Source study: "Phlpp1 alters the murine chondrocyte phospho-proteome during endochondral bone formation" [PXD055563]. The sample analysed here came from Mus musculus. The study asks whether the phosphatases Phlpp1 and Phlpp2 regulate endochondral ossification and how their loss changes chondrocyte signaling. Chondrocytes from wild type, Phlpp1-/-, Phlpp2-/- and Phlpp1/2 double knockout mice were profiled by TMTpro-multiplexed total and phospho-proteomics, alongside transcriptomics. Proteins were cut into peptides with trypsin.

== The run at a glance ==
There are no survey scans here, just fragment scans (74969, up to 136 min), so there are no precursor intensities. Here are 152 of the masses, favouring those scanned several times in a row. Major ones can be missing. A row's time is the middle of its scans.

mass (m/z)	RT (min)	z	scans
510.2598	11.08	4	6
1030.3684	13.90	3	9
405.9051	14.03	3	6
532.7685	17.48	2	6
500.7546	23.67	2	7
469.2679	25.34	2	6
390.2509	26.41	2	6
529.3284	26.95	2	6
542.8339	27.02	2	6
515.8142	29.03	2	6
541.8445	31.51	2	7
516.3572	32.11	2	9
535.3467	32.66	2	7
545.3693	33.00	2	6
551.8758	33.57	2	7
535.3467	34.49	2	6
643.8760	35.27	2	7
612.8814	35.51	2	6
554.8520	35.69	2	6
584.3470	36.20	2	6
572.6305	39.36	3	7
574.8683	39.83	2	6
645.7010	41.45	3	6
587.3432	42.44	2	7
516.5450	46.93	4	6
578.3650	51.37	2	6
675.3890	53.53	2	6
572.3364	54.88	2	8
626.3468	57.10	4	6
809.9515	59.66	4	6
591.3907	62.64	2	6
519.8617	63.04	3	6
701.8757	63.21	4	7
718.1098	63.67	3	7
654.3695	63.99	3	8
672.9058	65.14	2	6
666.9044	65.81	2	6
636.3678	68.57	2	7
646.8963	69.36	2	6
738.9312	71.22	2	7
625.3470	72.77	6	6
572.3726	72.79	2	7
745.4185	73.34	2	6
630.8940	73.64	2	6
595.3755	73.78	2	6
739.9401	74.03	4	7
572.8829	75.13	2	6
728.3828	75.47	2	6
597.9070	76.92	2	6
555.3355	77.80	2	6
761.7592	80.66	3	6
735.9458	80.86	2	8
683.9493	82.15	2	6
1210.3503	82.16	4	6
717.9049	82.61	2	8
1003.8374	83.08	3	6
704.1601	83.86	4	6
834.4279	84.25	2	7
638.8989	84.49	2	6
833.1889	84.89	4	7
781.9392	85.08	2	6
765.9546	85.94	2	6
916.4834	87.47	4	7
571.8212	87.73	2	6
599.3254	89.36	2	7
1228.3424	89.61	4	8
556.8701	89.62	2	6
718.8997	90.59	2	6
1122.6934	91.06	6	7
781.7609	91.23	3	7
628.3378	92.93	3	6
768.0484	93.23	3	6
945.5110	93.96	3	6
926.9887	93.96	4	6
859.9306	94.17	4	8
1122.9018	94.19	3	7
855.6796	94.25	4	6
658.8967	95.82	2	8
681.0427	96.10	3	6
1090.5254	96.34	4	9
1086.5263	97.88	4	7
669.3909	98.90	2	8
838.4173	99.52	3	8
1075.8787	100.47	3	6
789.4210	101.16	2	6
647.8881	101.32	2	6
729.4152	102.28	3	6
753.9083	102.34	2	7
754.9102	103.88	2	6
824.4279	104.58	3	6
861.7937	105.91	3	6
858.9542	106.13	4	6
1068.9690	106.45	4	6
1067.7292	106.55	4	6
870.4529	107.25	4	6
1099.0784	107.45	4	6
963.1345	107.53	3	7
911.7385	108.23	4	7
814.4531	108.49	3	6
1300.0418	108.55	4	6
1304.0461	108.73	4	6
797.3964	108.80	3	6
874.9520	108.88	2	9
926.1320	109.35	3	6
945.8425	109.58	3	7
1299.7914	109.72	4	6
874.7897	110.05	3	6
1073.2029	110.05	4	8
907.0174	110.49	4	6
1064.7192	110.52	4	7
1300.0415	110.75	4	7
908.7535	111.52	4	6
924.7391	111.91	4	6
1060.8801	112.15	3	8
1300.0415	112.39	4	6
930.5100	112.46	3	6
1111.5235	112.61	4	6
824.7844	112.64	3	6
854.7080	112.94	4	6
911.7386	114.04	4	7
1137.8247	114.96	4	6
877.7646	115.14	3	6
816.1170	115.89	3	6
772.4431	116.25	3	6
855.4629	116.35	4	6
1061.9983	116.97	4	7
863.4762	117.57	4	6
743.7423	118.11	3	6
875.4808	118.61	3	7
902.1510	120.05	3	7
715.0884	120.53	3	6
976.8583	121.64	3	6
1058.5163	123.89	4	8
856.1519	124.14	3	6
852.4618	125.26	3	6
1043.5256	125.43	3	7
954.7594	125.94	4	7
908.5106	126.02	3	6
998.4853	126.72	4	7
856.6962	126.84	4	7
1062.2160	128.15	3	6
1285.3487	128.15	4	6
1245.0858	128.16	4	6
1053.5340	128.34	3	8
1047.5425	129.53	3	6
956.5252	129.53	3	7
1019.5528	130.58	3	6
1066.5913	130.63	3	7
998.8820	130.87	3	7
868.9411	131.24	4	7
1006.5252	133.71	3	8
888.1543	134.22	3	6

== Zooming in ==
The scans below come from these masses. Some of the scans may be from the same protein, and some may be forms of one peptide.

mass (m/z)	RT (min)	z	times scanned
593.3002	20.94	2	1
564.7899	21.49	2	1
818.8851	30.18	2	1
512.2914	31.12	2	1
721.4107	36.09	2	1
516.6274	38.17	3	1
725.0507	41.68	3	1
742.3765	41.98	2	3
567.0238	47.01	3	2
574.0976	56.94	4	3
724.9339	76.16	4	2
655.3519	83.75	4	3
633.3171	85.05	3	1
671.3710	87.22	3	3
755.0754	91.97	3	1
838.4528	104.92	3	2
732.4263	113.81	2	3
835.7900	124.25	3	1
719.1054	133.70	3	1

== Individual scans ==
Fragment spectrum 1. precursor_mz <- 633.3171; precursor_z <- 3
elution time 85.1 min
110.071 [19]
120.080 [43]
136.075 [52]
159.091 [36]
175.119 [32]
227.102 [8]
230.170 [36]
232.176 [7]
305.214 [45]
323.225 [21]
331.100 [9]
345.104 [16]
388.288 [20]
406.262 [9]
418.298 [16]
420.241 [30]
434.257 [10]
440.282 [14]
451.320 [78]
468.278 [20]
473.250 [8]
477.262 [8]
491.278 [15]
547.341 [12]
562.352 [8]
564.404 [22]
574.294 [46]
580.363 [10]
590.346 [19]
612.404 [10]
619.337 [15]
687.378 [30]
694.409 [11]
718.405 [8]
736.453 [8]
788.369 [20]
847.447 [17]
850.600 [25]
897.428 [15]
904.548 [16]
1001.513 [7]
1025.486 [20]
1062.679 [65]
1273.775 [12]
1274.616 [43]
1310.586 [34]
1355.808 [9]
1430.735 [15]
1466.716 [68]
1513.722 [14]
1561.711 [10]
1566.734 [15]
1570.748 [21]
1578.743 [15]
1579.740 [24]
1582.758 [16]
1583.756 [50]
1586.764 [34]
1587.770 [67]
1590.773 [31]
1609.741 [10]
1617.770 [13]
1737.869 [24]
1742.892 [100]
Peak identities:
175.119  y1 +R
574.294  y5
687.378  y6 +I
1001.513  y8 +QW
420.241  b1 +[TMTpro]-N[Deamidated]
491.278  b2 +A
619.337  b3 +Q
897.428  b5 +DY
1025.486  b6 +Q
1590.773  b11-H2O
136.075  imm. Y
159.091  imm. W
305.214  whole tag
Assignment: [TMTpro]-N[Deamidated]AQDYQWIGLNDR
Certainty: 99%
Protein: Aggrecan core protein (Acan, Q61282)

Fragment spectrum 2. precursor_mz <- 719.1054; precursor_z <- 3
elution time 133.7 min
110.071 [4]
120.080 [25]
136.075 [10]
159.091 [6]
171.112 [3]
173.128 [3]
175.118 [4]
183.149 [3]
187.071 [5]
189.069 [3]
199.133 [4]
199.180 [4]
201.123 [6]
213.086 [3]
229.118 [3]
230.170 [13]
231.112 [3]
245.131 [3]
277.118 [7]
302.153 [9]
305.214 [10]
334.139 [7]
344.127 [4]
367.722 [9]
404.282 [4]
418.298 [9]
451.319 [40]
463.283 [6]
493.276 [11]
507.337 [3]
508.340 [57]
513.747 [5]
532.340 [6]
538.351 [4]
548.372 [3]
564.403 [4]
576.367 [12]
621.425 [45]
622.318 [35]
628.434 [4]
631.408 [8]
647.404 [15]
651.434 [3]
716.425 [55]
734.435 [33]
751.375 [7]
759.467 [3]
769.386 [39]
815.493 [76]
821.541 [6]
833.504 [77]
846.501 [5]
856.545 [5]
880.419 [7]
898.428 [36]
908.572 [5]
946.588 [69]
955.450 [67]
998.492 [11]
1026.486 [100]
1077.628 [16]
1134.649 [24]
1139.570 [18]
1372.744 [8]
Peak identities:
451.319  y1 +K[TMTpro]
508.340  y2 +G
621.425  y3 +L
821.541  y5 +TV
908.572  y6 +S
463.283  b2 +[TMTpro]-SA
576.367  b3 +L
647.404  b4 +A
734.435  b5 +S
833.504  b6 +V
946.588  b7 +I
1077.628  b8 +M
1134.649  b9 +G
716.425  b5-H2O
815.493  b6-H2O
548.372  a3
171.112  int GL
173.128  int LS-CO
189.069  int MG
201.123  int LS
245.131  int IM
302.153  int IMG
305.214  whole tag
Assignment: [TMTpro]-SALASVIMGLSTVLGK[TMTpro]
Certainty: 99%
Protein: Serine/threonine-protein phosphatase 2A 65 kDa regulatory subunit A beta isoform (Ppp2r1b, Q7TNP2)

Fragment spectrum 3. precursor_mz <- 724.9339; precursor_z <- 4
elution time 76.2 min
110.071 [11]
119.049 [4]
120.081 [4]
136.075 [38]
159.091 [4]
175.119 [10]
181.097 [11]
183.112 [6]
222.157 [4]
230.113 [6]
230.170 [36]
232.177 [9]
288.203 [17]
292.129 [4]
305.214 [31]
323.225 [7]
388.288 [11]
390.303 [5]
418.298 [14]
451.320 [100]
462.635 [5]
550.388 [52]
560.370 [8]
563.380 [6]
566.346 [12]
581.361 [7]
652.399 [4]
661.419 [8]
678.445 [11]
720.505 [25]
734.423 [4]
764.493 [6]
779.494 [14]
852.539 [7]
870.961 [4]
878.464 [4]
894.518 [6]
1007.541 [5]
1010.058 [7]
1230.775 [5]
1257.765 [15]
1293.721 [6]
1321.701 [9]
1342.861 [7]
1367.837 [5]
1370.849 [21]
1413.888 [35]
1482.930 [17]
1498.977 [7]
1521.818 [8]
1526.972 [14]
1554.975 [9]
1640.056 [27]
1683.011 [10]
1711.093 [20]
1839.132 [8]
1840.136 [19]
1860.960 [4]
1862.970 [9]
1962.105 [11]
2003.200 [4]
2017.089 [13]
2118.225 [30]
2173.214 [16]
Peak identities:
451.320  y1 +K[TMTpro]
550.388  y2 +V
678.445  y3 +Q
779.494  y4 +T
894.518  y5 +D
852.539  b2 +[TMTpro]-K[TMTpro]D
1413.888  b4 +K[TMTpro]E
1526.972  b5 +I
1640.056  b6 +I
1711.093  b7 +A
1840.136  b8 +E
2003.200  b9 +Y
2118.225  b10 +D
661.419  y3-NH3
1498.977  a5
230.113  int TQ
136.075  imm. Y
305.214  whole tag
Assignment: [TMTpro]-K[TMTpro]DK[TMTpro]EIIAEYDTQVK[TMTpro]
Certainty: 99%
Protein: SLIT-ROBO Rho GTPase-activating protein 2 (Srgap2, Q91Z67)

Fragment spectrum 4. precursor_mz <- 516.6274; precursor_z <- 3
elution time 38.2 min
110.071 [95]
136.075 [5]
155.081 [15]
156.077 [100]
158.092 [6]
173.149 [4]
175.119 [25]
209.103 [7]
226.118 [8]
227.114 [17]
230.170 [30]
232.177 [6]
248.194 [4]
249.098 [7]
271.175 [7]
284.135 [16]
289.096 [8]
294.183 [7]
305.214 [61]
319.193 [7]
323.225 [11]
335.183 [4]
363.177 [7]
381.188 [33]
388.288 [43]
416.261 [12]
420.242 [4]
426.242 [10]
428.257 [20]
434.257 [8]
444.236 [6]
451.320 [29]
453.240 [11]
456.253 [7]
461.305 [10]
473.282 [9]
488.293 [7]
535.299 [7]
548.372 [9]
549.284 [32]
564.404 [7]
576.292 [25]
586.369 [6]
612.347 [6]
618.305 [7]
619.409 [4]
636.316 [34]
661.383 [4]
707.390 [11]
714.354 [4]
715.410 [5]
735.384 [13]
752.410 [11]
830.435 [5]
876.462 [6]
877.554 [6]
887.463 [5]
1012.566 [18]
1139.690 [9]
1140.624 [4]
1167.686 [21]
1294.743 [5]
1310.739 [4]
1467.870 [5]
Peak identities:
156.077  y1 +H
227.114  y2 +A
284.135  y3 +G
381.188  y4 +P
434.257  b1 +[TMTpro]-E
549.284  b2 +D
636.316  b3 +S
735.384  b4 +V
1167.686  b5 +K[TMTpro]
661.383  b7++ +PG
209.103  y2-H2O
363.177  y4-H2O
618.305  b3-H2O
707.390  a4
1139.690  a5
155.081  int PG
226.118  int PGA
619.409  int SVK[TMTpro]
110.071  imm. H
305.214  whole tag
Assignment: [TMTpro]-EDSVK[TMTpro]PGAH
Certainty: 99%
Protein: Heterogeneous nuclear ribonucleoprotein A3 (Hnrnpa3, Q8BG05)

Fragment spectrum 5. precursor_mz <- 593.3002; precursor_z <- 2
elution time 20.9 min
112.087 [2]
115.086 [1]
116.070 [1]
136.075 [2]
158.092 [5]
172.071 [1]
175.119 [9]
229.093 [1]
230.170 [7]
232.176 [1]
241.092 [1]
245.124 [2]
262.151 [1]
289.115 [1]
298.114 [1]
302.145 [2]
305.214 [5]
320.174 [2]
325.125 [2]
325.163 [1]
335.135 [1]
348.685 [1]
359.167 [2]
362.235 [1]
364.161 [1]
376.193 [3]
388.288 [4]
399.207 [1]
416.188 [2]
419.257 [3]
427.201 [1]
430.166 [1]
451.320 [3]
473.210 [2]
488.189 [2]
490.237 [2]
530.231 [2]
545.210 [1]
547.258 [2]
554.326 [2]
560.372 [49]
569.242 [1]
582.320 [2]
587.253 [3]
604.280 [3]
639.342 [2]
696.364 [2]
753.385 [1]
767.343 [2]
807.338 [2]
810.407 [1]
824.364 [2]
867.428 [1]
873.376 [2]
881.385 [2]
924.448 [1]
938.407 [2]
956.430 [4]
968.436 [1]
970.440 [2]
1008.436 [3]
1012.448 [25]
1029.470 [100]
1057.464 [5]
Peak identities:
175.119  y1 +R
262.151  y2 +S
376.193  y4 +GG
490.237  y6 +GG
547.258  y7 +G
604.280  y8 +G
767.343  y9 +Y
824.364  y10 +G
362.235  b1 +[TMTpro]-G
419.257  b2 +G
582.320  b3 +Y
639.342  b4 +G
696.364  b5 +G
753.385  b6 +G
810.407  b7 +G
867.428  b8 +G
924.448  b9 +G
158.092  y1-NH3
245.124  y2-NH3
302.145  y3-NH3
359.167  y4-NH3
416.188  y5-NH3
473.210  y6-NH3
530.231  y7-NH3
587.253  y8-NH3
807.338  y10-NH3
554.326  a3
172.071  int GGG
229.093  int GGGG
335.135  int GYGG
112.087  imm. R-NH3
136.075  imm. Y
305.214  whole tag
Assignment: [TMTpro]-GGYGGGGGGSR
Certainty: 99%
Protein: Heterogeneous nuclear ribonucleoprotein A3 (Hnrnpa3, Q8BG05)

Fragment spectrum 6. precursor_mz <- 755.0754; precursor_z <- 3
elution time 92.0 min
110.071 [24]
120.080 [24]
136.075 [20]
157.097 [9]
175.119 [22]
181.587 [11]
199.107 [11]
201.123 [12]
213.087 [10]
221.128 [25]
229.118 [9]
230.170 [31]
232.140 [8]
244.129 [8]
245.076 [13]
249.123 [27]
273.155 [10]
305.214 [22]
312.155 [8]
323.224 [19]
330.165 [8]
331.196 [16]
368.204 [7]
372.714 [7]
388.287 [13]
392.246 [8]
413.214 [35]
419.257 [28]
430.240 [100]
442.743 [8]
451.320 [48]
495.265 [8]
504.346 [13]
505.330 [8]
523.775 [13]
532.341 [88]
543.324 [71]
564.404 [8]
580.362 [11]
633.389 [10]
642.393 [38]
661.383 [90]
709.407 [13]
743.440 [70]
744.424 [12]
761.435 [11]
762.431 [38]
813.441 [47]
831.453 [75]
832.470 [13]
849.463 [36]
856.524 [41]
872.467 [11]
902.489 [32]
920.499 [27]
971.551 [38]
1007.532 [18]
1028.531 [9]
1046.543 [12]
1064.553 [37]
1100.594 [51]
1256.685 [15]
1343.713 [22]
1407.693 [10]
Peak identities:
175.119  y1 +R
232.140  y2 +G
430.240  y4 +PT
543.324  y5 +L
642.393  y6 +V
743.440  y7 +T
856.524  y8 +I
971.551  y9 +D
1100.594  y10 +E
1256.685  y12 +GV
1343.713  y13 +S
419.257  b2 +[TMTpro]-GG
532.341  b3 +L
661.383  b4 +E
762.431  b5 +T
849.463  b6 +S
920.499  b7 +A
1007.532  b8 +S
1064.553  b9 +G
1407.693  b12 +VED
413.214  y4-NH3
744.424  b5-H2O
831.453  b6-H2O
902.489  b7-H2O
1046.543  b9-H2O
504.346  a3
633.389  a4
157.097  int GV
199.107  int PT
201.123  int TV
229.118  int VE
244.129  int SGV
245.076  int ED
312.155  int DIT-H2O
330.165  int DIT
305.214  whole tag
Assignment: [TMTpro]-GGLETSASGVEDITVLPTGR
Certainty: 99%
Protein: Aggrecan core protein (Acan, Q61282)

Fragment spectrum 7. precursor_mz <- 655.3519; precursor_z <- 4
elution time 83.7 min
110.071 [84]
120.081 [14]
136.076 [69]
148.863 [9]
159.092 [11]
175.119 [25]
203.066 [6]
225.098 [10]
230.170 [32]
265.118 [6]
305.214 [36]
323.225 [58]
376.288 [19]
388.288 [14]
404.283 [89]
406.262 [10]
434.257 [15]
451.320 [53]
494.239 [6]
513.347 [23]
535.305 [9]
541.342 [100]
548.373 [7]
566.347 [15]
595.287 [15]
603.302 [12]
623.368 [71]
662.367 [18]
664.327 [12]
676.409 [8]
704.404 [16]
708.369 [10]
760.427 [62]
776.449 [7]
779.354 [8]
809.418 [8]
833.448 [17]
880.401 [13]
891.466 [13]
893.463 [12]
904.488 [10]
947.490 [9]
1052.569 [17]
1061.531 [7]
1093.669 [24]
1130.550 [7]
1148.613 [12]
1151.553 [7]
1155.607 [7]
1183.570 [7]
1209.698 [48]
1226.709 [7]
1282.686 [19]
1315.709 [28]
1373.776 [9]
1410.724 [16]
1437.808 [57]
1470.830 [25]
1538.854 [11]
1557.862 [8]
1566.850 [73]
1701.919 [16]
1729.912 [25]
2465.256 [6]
Peak identities:
175.119  y1 +R
664.327  y5
779.354  y6 +D
880.401  y7 +T
1151.553  y10 +GTL
434.257  b1 +[TMTpro]-E
406.262  a1
110.071  imm. H
120.081  imm. F
159.092  imm. W
305.214  whole tag
Assignment: [TMTpro]-EHFEK[TMTpro]WGTLTDC[Carbamidomethyl]VVMR with an M+2 precursor
Certainty: 65%
Protein: Heterogeneous nuclear ribonucleoprotein A3 (Hnrnpa3, Q8BG05), if the peptide is right

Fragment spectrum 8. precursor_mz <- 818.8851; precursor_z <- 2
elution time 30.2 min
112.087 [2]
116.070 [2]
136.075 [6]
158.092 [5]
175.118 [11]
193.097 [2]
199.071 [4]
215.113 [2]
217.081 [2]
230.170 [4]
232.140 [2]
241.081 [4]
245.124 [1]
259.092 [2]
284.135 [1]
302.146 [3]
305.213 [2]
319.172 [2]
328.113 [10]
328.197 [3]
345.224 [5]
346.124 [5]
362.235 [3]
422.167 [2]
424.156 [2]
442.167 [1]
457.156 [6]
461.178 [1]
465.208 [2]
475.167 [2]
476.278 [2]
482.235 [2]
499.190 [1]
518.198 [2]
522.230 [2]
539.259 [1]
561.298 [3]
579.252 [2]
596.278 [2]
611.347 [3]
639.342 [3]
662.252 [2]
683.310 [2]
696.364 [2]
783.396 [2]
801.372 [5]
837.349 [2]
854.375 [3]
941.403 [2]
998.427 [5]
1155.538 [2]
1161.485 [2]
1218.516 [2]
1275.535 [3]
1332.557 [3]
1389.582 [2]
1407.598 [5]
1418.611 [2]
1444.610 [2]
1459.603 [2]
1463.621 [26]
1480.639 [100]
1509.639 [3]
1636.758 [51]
Peak identities:
175.118  y1 +R
319.172  y3 +GS
482.235  y4 +Y
539.259  y5 +G
596.278  y6 +G
683.310  y7 +S
854.375  y10 +GGG
941.403  y11 +S
998.427  y12 +G
1161.485  y13 +Y
1218.516  y14 +G
1275.535  y15 +G
362.235  b1 +[TMTpro]-G
476.278  b3 +GG
639.342  b4 +Y
696.364  b5 +G
783.396  b6 +S
1155.538  b12
158.092  y1-NH3
245.124  y2-NH3
302.146  y3-NH3
465.208  y4-NH3
522.230  y5-NH3
579.252  y6-NH3
837.349  y10-NH3
611.347  a4
1636.758  prec
112.087  imm. R-NH3
136.075  imm. Y
305.213  whole tag
Assignment: [TMTpro]-GGGYGSGGGSGGYGSR
Certainty: 99%
Protein: Heterogeneous nuclear ribonucleoprotein A3 (Hnrnpa3, Q8BG05)

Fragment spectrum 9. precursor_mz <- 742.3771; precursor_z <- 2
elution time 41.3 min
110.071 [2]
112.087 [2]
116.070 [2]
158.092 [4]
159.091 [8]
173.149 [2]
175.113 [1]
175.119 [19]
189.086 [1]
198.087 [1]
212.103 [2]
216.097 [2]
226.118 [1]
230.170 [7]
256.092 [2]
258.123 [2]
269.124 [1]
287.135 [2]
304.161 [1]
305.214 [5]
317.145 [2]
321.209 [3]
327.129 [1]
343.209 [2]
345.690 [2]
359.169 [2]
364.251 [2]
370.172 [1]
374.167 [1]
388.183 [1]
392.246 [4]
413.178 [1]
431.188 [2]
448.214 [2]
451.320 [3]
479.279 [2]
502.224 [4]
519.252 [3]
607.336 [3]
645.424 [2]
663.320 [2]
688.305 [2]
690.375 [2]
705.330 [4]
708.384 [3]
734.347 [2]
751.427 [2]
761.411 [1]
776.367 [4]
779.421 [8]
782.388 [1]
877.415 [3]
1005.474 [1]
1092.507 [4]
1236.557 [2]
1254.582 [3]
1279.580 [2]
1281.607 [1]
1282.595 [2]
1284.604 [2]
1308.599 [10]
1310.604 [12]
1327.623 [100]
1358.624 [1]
Peak identities:
175.119  y1 +R
304.161  y2 +E
448.214  y4 +GS
519.252  y5 +A
705.330  y6 +W
776.367  y7 +A
877.415  y8 +T
1005.474  y9 +Q
1092.507  y10 +S
392.246  b1 +[TMTpro]-S
479.279  b2 +S
607.336  b3 +Q
708.384  b4 +T
779.421  b5 +A
158.092  y1-NH3
287.135  y2-NH3
374.167  y3-NH3
431.188  y4-NH3
502.224  y5-NH3
688.305  y6-NH3
690.375  b4-H2O
761.411  b5-H2O
364.251  a1
751.427  a5
198.087  int AGS-H2O
216.097  int AGS
317.145  int SQT
359.169  int TAW
388.183  int SQTA
112.087  imm. R-NH3
159.091  imm. W
305.214  whole tag
Assignment: [TMTpro]-SSQTAWAGSER
Certainty: 99%
Protein: Eukaryotic translation initiation factor 2 subunit 2 (Eif2s2, Q99L45)

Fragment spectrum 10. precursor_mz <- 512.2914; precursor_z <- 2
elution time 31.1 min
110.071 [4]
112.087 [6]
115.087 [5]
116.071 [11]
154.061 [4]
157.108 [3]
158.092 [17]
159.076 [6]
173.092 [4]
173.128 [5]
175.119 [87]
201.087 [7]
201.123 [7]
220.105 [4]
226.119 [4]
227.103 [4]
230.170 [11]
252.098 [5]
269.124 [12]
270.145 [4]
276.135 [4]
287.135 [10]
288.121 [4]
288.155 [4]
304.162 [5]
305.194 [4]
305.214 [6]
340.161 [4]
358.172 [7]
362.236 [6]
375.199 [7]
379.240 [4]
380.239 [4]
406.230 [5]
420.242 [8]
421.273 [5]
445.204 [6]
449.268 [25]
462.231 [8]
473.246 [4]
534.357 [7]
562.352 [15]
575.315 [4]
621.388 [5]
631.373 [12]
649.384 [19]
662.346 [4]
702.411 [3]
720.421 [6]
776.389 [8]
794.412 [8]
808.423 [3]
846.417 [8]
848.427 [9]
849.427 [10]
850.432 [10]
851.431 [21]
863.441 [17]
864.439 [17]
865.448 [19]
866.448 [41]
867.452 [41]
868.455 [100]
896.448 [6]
Peak identities:
175.119  y1 +R
304.162  y2 +E
375.199  y3 +A
462.231  y4 +S
575.315  y5 +L
662.346  y6 +S
362.236  b1 +[TMTpro]-G
449.268  b2 +S
562.352  b3 +L
649.384  b4 +S
720.421  b5 +A
157.108  y1-H2O
158.092  y1-NH3
287.135  y2-NH3
358.172  y3-NH3
445.204  y4-NH3
631.373  b4-H2O
702.411  b5-H2O
421.273  a2
534.357  a3
621.388  a4
270.145  int SLS-H2O
288.121  int SAE
288.155  int SLS
112.087  imm. R-NH3
305.214  whole tag
Assignment: [TMTpro]-GSLSAER
Certainty: 99%
Protein: Lambda-crystallin homolog (Cryl1, Q99KP3)

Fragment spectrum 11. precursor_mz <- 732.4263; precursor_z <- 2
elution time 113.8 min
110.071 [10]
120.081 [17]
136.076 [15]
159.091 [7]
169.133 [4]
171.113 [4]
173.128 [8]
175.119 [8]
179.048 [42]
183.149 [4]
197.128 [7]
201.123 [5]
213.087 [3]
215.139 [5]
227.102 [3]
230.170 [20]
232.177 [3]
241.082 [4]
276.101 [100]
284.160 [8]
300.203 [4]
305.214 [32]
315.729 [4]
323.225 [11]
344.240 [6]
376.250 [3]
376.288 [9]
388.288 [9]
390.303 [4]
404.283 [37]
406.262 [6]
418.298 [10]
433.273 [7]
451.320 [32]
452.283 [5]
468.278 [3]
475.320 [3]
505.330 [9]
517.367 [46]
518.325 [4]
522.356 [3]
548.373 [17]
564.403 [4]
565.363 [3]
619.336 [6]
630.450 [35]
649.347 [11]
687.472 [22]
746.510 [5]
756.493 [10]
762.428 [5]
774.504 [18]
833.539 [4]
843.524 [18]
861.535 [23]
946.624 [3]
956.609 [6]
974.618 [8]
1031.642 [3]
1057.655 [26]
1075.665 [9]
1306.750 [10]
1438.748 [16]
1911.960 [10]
Peak identities:
179.048  y1 +C[Carbamidomethyl]
276.101  y2 +P
404.283  b1 +[TMTpro]-V
517.367  b2 +L
630.450  b3 +L
687.472  b4 +G
774.504  b5 +S
861.535  b6 +S
974.618  b7 +L
1075.665  b8 +T
756.493  b5-H2O
843.524  b6-H2O
956.609  b7-H2O
1057.655  b8-H2O
376.288  a1
746.510  a5
833.539  a6
946.624  a7
171.113  int LG
173.128  int SL-CO
197.128  int LT-H2O
201.123  int SL
215.139  int LT
305.214  whole tag
Assignment: [TMTpro]-VLLGSSLTIPC[Carbamidomethyl]
Certainty: 99%
Protein: Aggrecan core protein (Acan, Q61282)

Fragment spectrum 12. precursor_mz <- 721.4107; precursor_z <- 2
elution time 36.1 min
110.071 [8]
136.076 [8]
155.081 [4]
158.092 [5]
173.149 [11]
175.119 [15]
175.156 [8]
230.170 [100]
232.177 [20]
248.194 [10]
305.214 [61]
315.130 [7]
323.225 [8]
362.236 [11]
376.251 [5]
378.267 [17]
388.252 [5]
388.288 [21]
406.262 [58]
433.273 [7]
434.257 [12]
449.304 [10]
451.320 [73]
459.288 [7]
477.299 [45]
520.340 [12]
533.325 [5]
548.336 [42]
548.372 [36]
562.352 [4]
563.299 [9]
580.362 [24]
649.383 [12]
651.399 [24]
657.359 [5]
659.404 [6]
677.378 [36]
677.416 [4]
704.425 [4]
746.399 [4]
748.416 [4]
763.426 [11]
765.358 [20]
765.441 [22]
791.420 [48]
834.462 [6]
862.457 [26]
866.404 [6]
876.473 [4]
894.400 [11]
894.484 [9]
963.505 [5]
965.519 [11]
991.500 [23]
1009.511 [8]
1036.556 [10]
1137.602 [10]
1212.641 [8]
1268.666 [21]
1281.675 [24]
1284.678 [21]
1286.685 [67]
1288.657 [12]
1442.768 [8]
Peak identities:
451.320  y1 +K[TMTpro]
580.362  y2 +E
651.399  y3 +A
765.441  y4 +N
894.484  y5 +E
965.519  y6 +A
1036.556  y7 +A
406.262  b1 +[TMTpro]-T
477.299  b2 +A
548.336  b3 +A
677.378  b4 +E
791.420  b5 +N
862.457  b6 +A
991.500  b7 +E
562.352  y2-H2O
748.416  y4-NH3
876.473  y5-H2O
459.288  b2-H2O
378.267  a1
449.304  a2
520.340  a3
649.383  a4
763.426  a5
834.462  a6
963.505  a7
315.130  int AEN
305.214  whole tag
Assignment: [TMTpro]-TAAENAEK[TMTpro]
Certainty: 99%
Protein: Leucine-rich repeat flightless-interacting protein 2 (Lrrfip2, Q91WK0)

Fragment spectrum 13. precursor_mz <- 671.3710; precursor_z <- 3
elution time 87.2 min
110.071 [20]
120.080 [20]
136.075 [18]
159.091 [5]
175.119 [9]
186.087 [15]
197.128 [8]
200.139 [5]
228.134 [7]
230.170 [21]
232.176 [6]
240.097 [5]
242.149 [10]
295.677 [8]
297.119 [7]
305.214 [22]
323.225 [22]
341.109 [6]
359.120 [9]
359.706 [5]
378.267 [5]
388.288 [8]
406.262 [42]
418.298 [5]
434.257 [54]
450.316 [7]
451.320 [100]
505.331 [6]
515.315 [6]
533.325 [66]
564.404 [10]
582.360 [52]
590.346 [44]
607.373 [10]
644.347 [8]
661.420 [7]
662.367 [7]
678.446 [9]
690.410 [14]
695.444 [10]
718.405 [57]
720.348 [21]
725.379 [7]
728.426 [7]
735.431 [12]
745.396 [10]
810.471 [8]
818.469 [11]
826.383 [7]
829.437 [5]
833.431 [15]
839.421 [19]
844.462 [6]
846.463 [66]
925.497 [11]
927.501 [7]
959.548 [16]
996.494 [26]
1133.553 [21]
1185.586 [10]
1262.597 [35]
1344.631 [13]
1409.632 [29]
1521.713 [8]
Peak identities:
451.320  y1 +K[TMTpro]
582.360  y2 +M
695.444  y3 +L
810.471  y4 +D
925.497  y5 +D
434.257  b1 +[TMTpro]-E
533.325  b2 +V
590.346  b3 +G
718.405  b4 +Q
846.463  b5 +Q
959.548  b6 +L
515.315  b2-H2O
829.437  b5-NH3
406.262  a1
505.331  a2
690.410  a4
818.469  a5
186.087  int GQ
242.149  int QL
359.120  int QDD
305.214  whole tag
Assignment: [TMTpro]-EVGQQLQDDLMK[TMTpro]
Certainty: 99%
Protein: SLIT-ROBO Rho GTPase-activating protein 2 (Srgap2, Q91Z67)

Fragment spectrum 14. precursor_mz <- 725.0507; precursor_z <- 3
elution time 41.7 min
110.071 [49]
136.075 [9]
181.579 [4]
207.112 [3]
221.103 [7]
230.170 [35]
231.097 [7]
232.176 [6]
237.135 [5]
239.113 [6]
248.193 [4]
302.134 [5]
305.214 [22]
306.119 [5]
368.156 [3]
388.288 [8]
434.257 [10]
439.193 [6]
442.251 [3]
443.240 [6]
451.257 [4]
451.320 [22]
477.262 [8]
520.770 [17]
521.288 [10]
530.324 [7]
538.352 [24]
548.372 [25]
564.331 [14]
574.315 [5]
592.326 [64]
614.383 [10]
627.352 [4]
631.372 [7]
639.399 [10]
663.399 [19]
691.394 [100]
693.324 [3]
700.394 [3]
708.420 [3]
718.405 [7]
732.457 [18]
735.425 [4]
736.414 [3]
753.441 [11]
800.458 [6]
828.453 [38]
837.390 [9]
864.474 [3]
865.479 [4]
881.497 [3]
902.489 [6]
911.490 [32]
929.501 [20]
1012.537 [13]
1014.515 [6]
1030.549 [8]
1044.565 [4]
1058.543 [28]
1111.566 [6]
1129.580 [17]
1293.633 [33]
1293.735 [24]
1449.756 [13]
Peak identities:
451.320  y1 +K[TMTpro]
538.352  y2 +S
639.399  y3 +T
753.441  y4 +N
881.497  y5 +Q
1044.565  y6 +Y
434.257  b1 +[TMTpro]-E
521.288  b2 +S
592.326  b3 +A
691.394  b4 +V
828.453  b5 +H
929.501  b6 +T
1058.543  b7 +E
1129.580  b8 +A
735.425  y4-H2O
736.414  y4-NH3
864.474  y5-NH3
574.315  b3-H2O
911.490  b6-H2O
520.770  b7-H2O++
1111.566  b8-H2O
564.331  a3
663.399  a4
800.458  a5
1030.549  a7
221.103  int HT-H2O
231.097  int TE
237.135  int VH
239.113  int HT
302.134  int TEA
368.156  int HTE
439.193  int HTEA
110.071  imm. H
136.075  imm. Y
305.214  whole tag
865.479  y5-NH3 13C
Assignment: [TMTpro]-ESAVHTEAYQNTSK[TMTpro]
Certainty: 99%
Protein: Ribosome quality control complex subunit NEMF (Nemf, Q8CCP0)

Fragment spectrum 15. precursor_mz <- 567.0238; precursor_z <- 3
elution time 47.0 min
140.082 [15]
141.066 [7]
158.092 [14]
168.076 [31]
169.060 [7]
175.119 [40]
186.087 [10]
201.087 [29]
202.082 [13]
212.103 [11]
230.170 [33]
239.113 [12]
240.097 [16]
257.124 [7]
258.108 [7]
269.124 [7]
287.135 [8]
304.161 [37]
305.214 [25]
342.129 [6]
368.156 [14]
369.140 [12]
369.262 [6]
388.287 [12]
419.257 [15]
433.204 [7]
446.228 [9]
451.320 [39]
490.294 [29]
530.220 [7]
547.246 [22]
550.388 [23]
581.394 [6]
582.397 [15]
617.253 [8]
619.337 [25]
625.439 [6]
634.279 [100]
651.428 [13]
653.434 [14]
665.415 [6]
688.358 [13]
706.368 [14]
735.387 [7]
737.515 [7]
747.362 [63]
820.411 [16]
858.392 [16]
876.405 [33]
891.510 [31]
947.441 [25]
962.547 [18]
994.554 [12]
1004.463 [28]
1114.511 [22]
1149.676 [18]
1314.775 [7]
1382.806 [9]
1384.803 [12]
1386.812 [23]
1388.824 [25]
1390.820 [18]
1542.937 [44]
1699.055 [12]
Peak identities:
451.320  y1 +K[TMTpro]
550.388  y2 +V
665.415  y3 +D
891.510  y5 +PE
962.547  y6 +A
737.515  b1 +[TMTpro]-K[TMTpro]
369.262  b1++
1149.676  b5
1699.055  prec
305.214  whole tag
Assignment: [TMTpro]-K[TMTpro]APEDVK[TMTpro]
Certainty: 90%
Protein: Protein C-mannosyl-transferase DPY19L1 (Dpy19l1, A6X919)

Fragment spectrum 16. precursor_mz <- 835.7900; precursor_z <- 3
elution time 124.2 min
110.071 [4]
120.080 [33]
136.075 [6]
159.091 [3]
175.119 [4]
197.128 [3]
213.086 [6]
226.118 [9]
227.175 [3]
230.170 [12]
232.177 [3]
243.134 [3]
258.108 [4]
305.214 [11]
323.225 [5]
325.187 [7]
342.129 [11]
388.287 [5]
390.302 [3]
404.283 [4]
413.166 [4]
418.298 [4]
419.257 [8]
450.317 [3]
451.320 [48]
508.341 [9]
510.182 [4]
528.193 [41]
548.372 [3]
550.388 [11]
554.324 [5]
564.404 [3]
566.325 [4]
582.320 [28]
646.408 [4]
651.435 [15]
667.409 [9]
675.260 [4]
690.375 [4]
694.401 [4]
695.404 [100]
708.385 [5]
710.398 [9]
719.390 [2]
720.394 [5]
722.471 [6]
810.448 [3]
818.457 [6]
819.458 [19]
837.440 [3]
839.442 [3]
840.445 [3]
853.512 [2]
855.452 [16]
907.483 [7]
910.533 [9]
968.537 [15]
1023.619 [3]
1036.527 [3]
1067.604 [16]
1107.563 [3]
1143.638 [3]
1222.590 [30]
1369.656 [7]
Peak identities:
451.320  y1 +K[TMTpro]
550.388  y2 +V
651.435  y3 +T
722.471  y4 +A
853.512  y5 +M
910.533  y6 +G
1023.619  y7 +L
419.257  b1 +[TMTpro]-N
582.320  b2 +Y
695.404  b3 +I
907.483  b5 +PD
1036.527  b6 +E
1107.563  b7 +A
1222.590  b8 +D
1369.656  b9 +F
554.324  a2
667.409  a3
213.086  int PD
227.175  int LL
342.129  int PDE
413.166  int PDEA
528.193  int PDEAD
675.260  int PDEADF
120.080  imm. F
136.075  imm. Y
305.214  whole tag
Assignment: [TMTpro]-NYIPDEADFLLGMATVK[TMTpro]
Certainty: 99%
Protein: Caspase-8 (Casp8, O89110)
Apparently also in the isolation window: [TMTpro]-QSTSFLVLQEILESDGK[TMTpro]/3 at m/z 834.80, with y2 508.341, b4 708.385, y4 710.398, y5 839.442, b5 855.452, b6 968.537, b7 1067.604

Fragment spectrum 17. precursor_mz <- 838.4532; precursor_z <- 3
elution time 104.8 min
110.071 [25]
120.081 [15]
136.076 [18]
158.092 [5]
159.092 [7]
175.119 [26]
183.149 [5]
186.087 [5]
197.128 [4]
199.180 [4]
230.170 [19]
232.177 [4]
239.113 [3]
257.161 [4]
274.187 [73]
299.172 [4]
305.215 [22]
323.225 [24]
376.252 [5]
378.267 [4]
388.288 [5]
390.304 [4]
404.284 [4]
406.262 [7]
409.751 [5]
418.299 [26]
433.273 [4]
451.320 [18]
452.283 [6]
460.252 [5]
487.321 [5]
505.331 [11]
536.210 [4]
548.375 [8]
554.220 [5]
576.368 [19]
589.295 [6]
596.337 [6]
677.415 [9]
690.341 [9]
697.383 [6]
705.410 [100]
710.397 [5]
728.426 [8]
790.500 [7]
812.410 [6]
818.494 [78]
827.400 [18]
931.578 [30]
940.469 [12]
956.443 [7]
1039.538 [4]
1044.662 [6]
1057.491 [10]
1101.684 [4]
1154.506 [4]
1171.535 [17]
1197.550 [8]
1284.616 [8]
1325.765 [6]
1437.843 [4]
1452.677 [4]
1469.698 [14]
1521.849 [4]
Peak identities:
175.119  y1 +R
274.187  y2 +V
460.252  y4 +AD
589.295  y5 +E
690.341  y6 +T
827.400  y7 +H
956.443  y8 +E
1057.491  y9 +T
1171.535  y10 +N
1284.616  y11 +L
1469.698  y13 +GQ
418.299  b1 +[TMTpro]-L
505.331  b2 +S
576.368  b3 +A
705.410  b4 +E
818.494  b5 +L
931.578  b6 +L
1044.662  b7 +L
1101.684  b8 +G
158.092  y1-NH3
257.161  y2-NH3
1154.506  y10-NH3
1452.677  y13-NH3
1039.538  y19-H2O++
487.321  b2-H2O
390.304  a1
548.375  a3
677.415  a4
790.500  a5
186.087  int GQ
239.113  int HT
299.172  int LGQ
110.071  imm. H
305.215  whole tag
Assignment: [TMTpro]-LSAELLLGQLNTEHTEADVR
Certainty: 99%
Protein: TGF-beta-activated kinase 1 and MAP3K7-binding protein 1 (Tab1, Q8CF89)

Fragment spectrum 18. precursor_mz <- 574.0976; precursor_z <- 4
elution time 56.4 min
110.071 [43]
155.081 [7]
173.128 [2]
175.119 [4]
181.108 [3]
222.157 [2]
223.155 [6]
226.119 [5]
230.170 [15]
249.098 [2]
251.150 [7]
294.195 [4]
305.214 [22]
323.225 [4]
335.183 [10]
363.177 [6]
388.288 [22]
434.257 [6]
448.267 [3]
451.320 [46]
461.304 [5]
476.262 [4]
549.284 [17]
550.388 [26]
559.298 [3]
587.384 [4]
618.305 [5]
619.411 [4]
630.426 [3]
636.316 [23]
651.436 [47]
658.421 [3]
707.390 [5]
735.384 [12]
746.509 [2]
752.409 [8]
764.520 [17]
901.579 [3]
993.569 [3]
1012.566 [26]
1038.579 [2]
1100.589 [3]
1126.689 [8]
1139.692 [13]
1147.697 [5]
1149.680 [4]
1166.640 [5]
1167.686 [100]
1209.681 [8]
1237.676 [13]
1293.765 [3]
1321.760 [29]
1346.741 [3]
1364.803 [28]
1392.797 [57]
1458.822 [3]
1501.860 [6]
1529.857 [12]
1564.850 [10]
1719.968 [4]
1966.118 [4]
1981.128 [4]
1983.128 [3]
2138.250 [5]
Compared with scan 4, this peptide measures about 745.50 Da heavier. Recurring here: that scan's b1, b2, b3, b4 and b5. Shifted by that mass: scan 4's y1 to 901.579 (y5 here), y4 to 1126.689 (y8 here).
Peak identities:
451.320  y1 +K[TMTpro]
550.388  y2 +V
651.436  y3 +T
764.520  y4 +L
901.579  y5 +H
1126.689  y8 +PGA
434.257  b1 +[TMTpro]-E
549.284  b2 +D
636.316  b3 +S
735.384  b4 +V
1167.686  b5 +K[TMTpro]
1321.760  b7 +PG
1392.797  b8 +A
1529.857  b9 +H
746.509  y4-H2O
618.305  b3-H2O
1149.680  b5-H2O
707.390  a4
1139.692  a5
1293.765  a7
1364.803  a8
1501.860  a9
155.081  int PG
223.155  int HL-CO
226.119  int PGA
251.150  int HL
363.177  int PGAH
476.262  int PGAHL
587.384  int K[TMTpro]PG
619.411  int SVK[TMTpro]
658.421  int K[TMTpro]PGA
110.071  imm. H
305.214  whole tag
Assignment: [TMTpro]-EDSVK[TMTpro]PGAHLTVK[TMTpro]
Certainty: 99%
Protein: Heterogeneous nuclear ribonucleoprotein A3 (Hnrnpa3, Q8BG05)

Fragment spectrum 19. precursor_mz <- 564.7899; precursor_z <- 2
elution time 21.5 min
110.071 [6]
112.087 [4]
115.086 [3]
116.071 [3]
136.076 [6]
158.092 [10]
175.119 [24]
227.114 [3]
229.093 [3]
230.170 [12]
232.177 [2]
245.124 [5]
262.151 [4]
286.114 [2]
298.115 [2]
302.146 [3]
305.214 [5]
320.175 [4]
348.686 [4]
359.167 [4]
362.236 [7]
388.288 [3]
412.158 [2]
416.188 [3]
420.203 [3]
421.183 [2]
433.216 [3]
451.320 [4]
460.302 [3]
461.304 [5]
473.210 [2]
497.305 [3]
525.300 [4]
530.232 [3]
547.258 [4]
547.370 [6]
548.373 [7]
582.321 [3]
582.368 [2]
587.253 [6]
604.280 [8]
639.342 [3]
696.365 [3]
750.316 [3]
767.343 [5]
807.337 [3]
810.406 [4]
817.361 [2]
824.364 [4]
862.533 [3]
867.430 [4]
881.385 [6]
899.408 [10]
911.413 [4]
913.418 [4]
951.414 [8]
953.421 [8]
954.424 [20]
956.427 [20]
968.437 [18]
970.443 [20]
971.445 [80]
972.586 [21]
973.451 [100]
Relative to scan 5, the neutral mass is about 57.02 Da lighter. Shared peaks include scan 5's b1, y1, y2, y7, y8 and y9. Moved by the same mass: scan 5's b3 to 525.300 (b2 here), b4 to 582.321 (b3 here), b5 to 639.342 (b4 here), b6 to 696.365 (b5 here), b8 to 810.406 (b7 here).
Peak identities:
175.119  y1 +R
262.151  y2 +S
433.216  y5 +GGG
547.258  y7 +GG
604.280  y8 +G
767.343  y9 +Y
362.236  b1 +[TMTpro]-G
525.300  b2 +Y
582.321  b3 +G
639.342  b4 +G
696.365  b5 +G
810.406  b7 +GG
867.430  b8 +G
158.092  y1-NH3
245.124  y2-NH3
302.146  y3-NH3
359.167  y4-NH3
416.188  y5-NH3
473.210  y6-NH3
530.232  y7-NH3
587.253  y8-NH3
750.316  y9-NH3
497.305  a2
229.093  int GGGG
112.087  imm. R-NH3
136.076  imm. Y
305.214  whole tag
Assignment: [TMTpro]-GYGGGGGGSR
Certainty: 99%
Protein: Heterogeneous nuclear ribonucleoprotein A3 (Hnrnpa3, Q8BG05)

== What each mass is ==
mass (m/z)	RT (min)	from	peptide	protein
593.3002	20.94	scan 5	[TMTpro]-GGYGGGGGGSR	Hnrnpa3
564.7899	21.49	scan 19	[TMTpro]-GYGGGGGGSR	Hnrnpa3
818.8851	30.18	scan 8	[TMTpro]-GGGYGSGGGSGGYGSR	Hnrnpa3
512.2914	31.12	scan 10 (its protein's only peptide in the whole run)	[TMTpro]-GSLSAER	Cryl1 (rests on one peptide)
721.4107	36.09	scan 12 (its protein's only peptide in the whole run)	[TMTpro]-TAAENAEK[TMTpro]	Lrrfip2 (rests on one peptide)
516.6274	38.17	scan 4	[TMTpro]-EDSVK[TMTpro]PGAH	Hnrnpa3
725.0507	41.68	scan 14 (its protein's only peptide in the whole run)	[TMTpro]-ESAVHTEAYQNTSK[TMTpro]	Nemf (rests on one peptide)
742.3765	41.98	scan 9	[TMTpro]-SSQTAWAGSER	Eif2s2
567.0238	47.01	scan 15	[TMTpro]-K[TMTpro]APEDVK[TMTpro]	Dpy19l1
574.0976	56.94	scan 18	[TMTpro]-EDSVK[TMTpro]PGAHLTVK[TMTpro]	Hnrnpa3
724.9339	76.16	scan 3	[TMTpro]-K[TMTpro]DK[TMTpro]EIIAEYDTQVK[TMTpro]	Srgap2
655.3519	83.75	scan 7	[TMTpro]-EHFEK[TMTpro]WGTLTDC[Carbamidomethyl]VVMR with an M+2 precursor (uncertain)	Hnrnpa3, if the peptide is right
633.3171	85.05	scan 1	[TMTpro]-N[Deamidated]AQDYQWIGLNDR	Acan
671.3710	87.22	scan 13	[TMTpro]-EVGQQLQDDLMK[TMTpro]	Srgap2
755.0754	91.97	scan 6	[TMTpro]-GGLETSASGVEDITVLPTGR	Acan
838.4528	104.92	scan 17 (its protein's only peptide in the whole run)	[TMTpro]-LSAELLLGQLNTEHTEADVR	Tab1 (rests on one peptide)
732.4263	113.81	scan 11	[TMTpro]-VLLGSSLTIPC[Carbamidomethyl]	Acan
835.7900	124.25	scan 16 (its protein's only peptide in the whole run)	[TMTpro]-NYIPDEADFLLGMATVK[TMTpro]	Casp8 (rests on one peptide)
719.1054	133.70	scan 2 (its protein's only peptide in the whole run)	[TMTpro]-SALASVIMGLSTVLGK[TMTpro]	Ppp2r1b (rests on one peptide)

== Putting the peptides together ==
- Scans 1, 6 and 11: 3 peptides of Aggrecan core protein (Acan, Q61282). These scans cover residues 41-51, 1036-1055 and 1972-1984 of its 2132 residues.
- Scans 3 and 13: 2 peptides of SLIT-ROBO Rho GTPase-activating protein 2 (Srgap2, Q91Z67). These scans cover residues 9-22 and 144-155 of its 1071 residues.
- Scans 4, 5, 8, 18 and 19: 5 peptides of Heterogeneous nuclear ribonucleoprotein A3 (Hnrnpa3, Q8BG05). These scans cover residues 114-126, 247-257 and 362-377 of its 379 residues. Scan 7 may belong here too.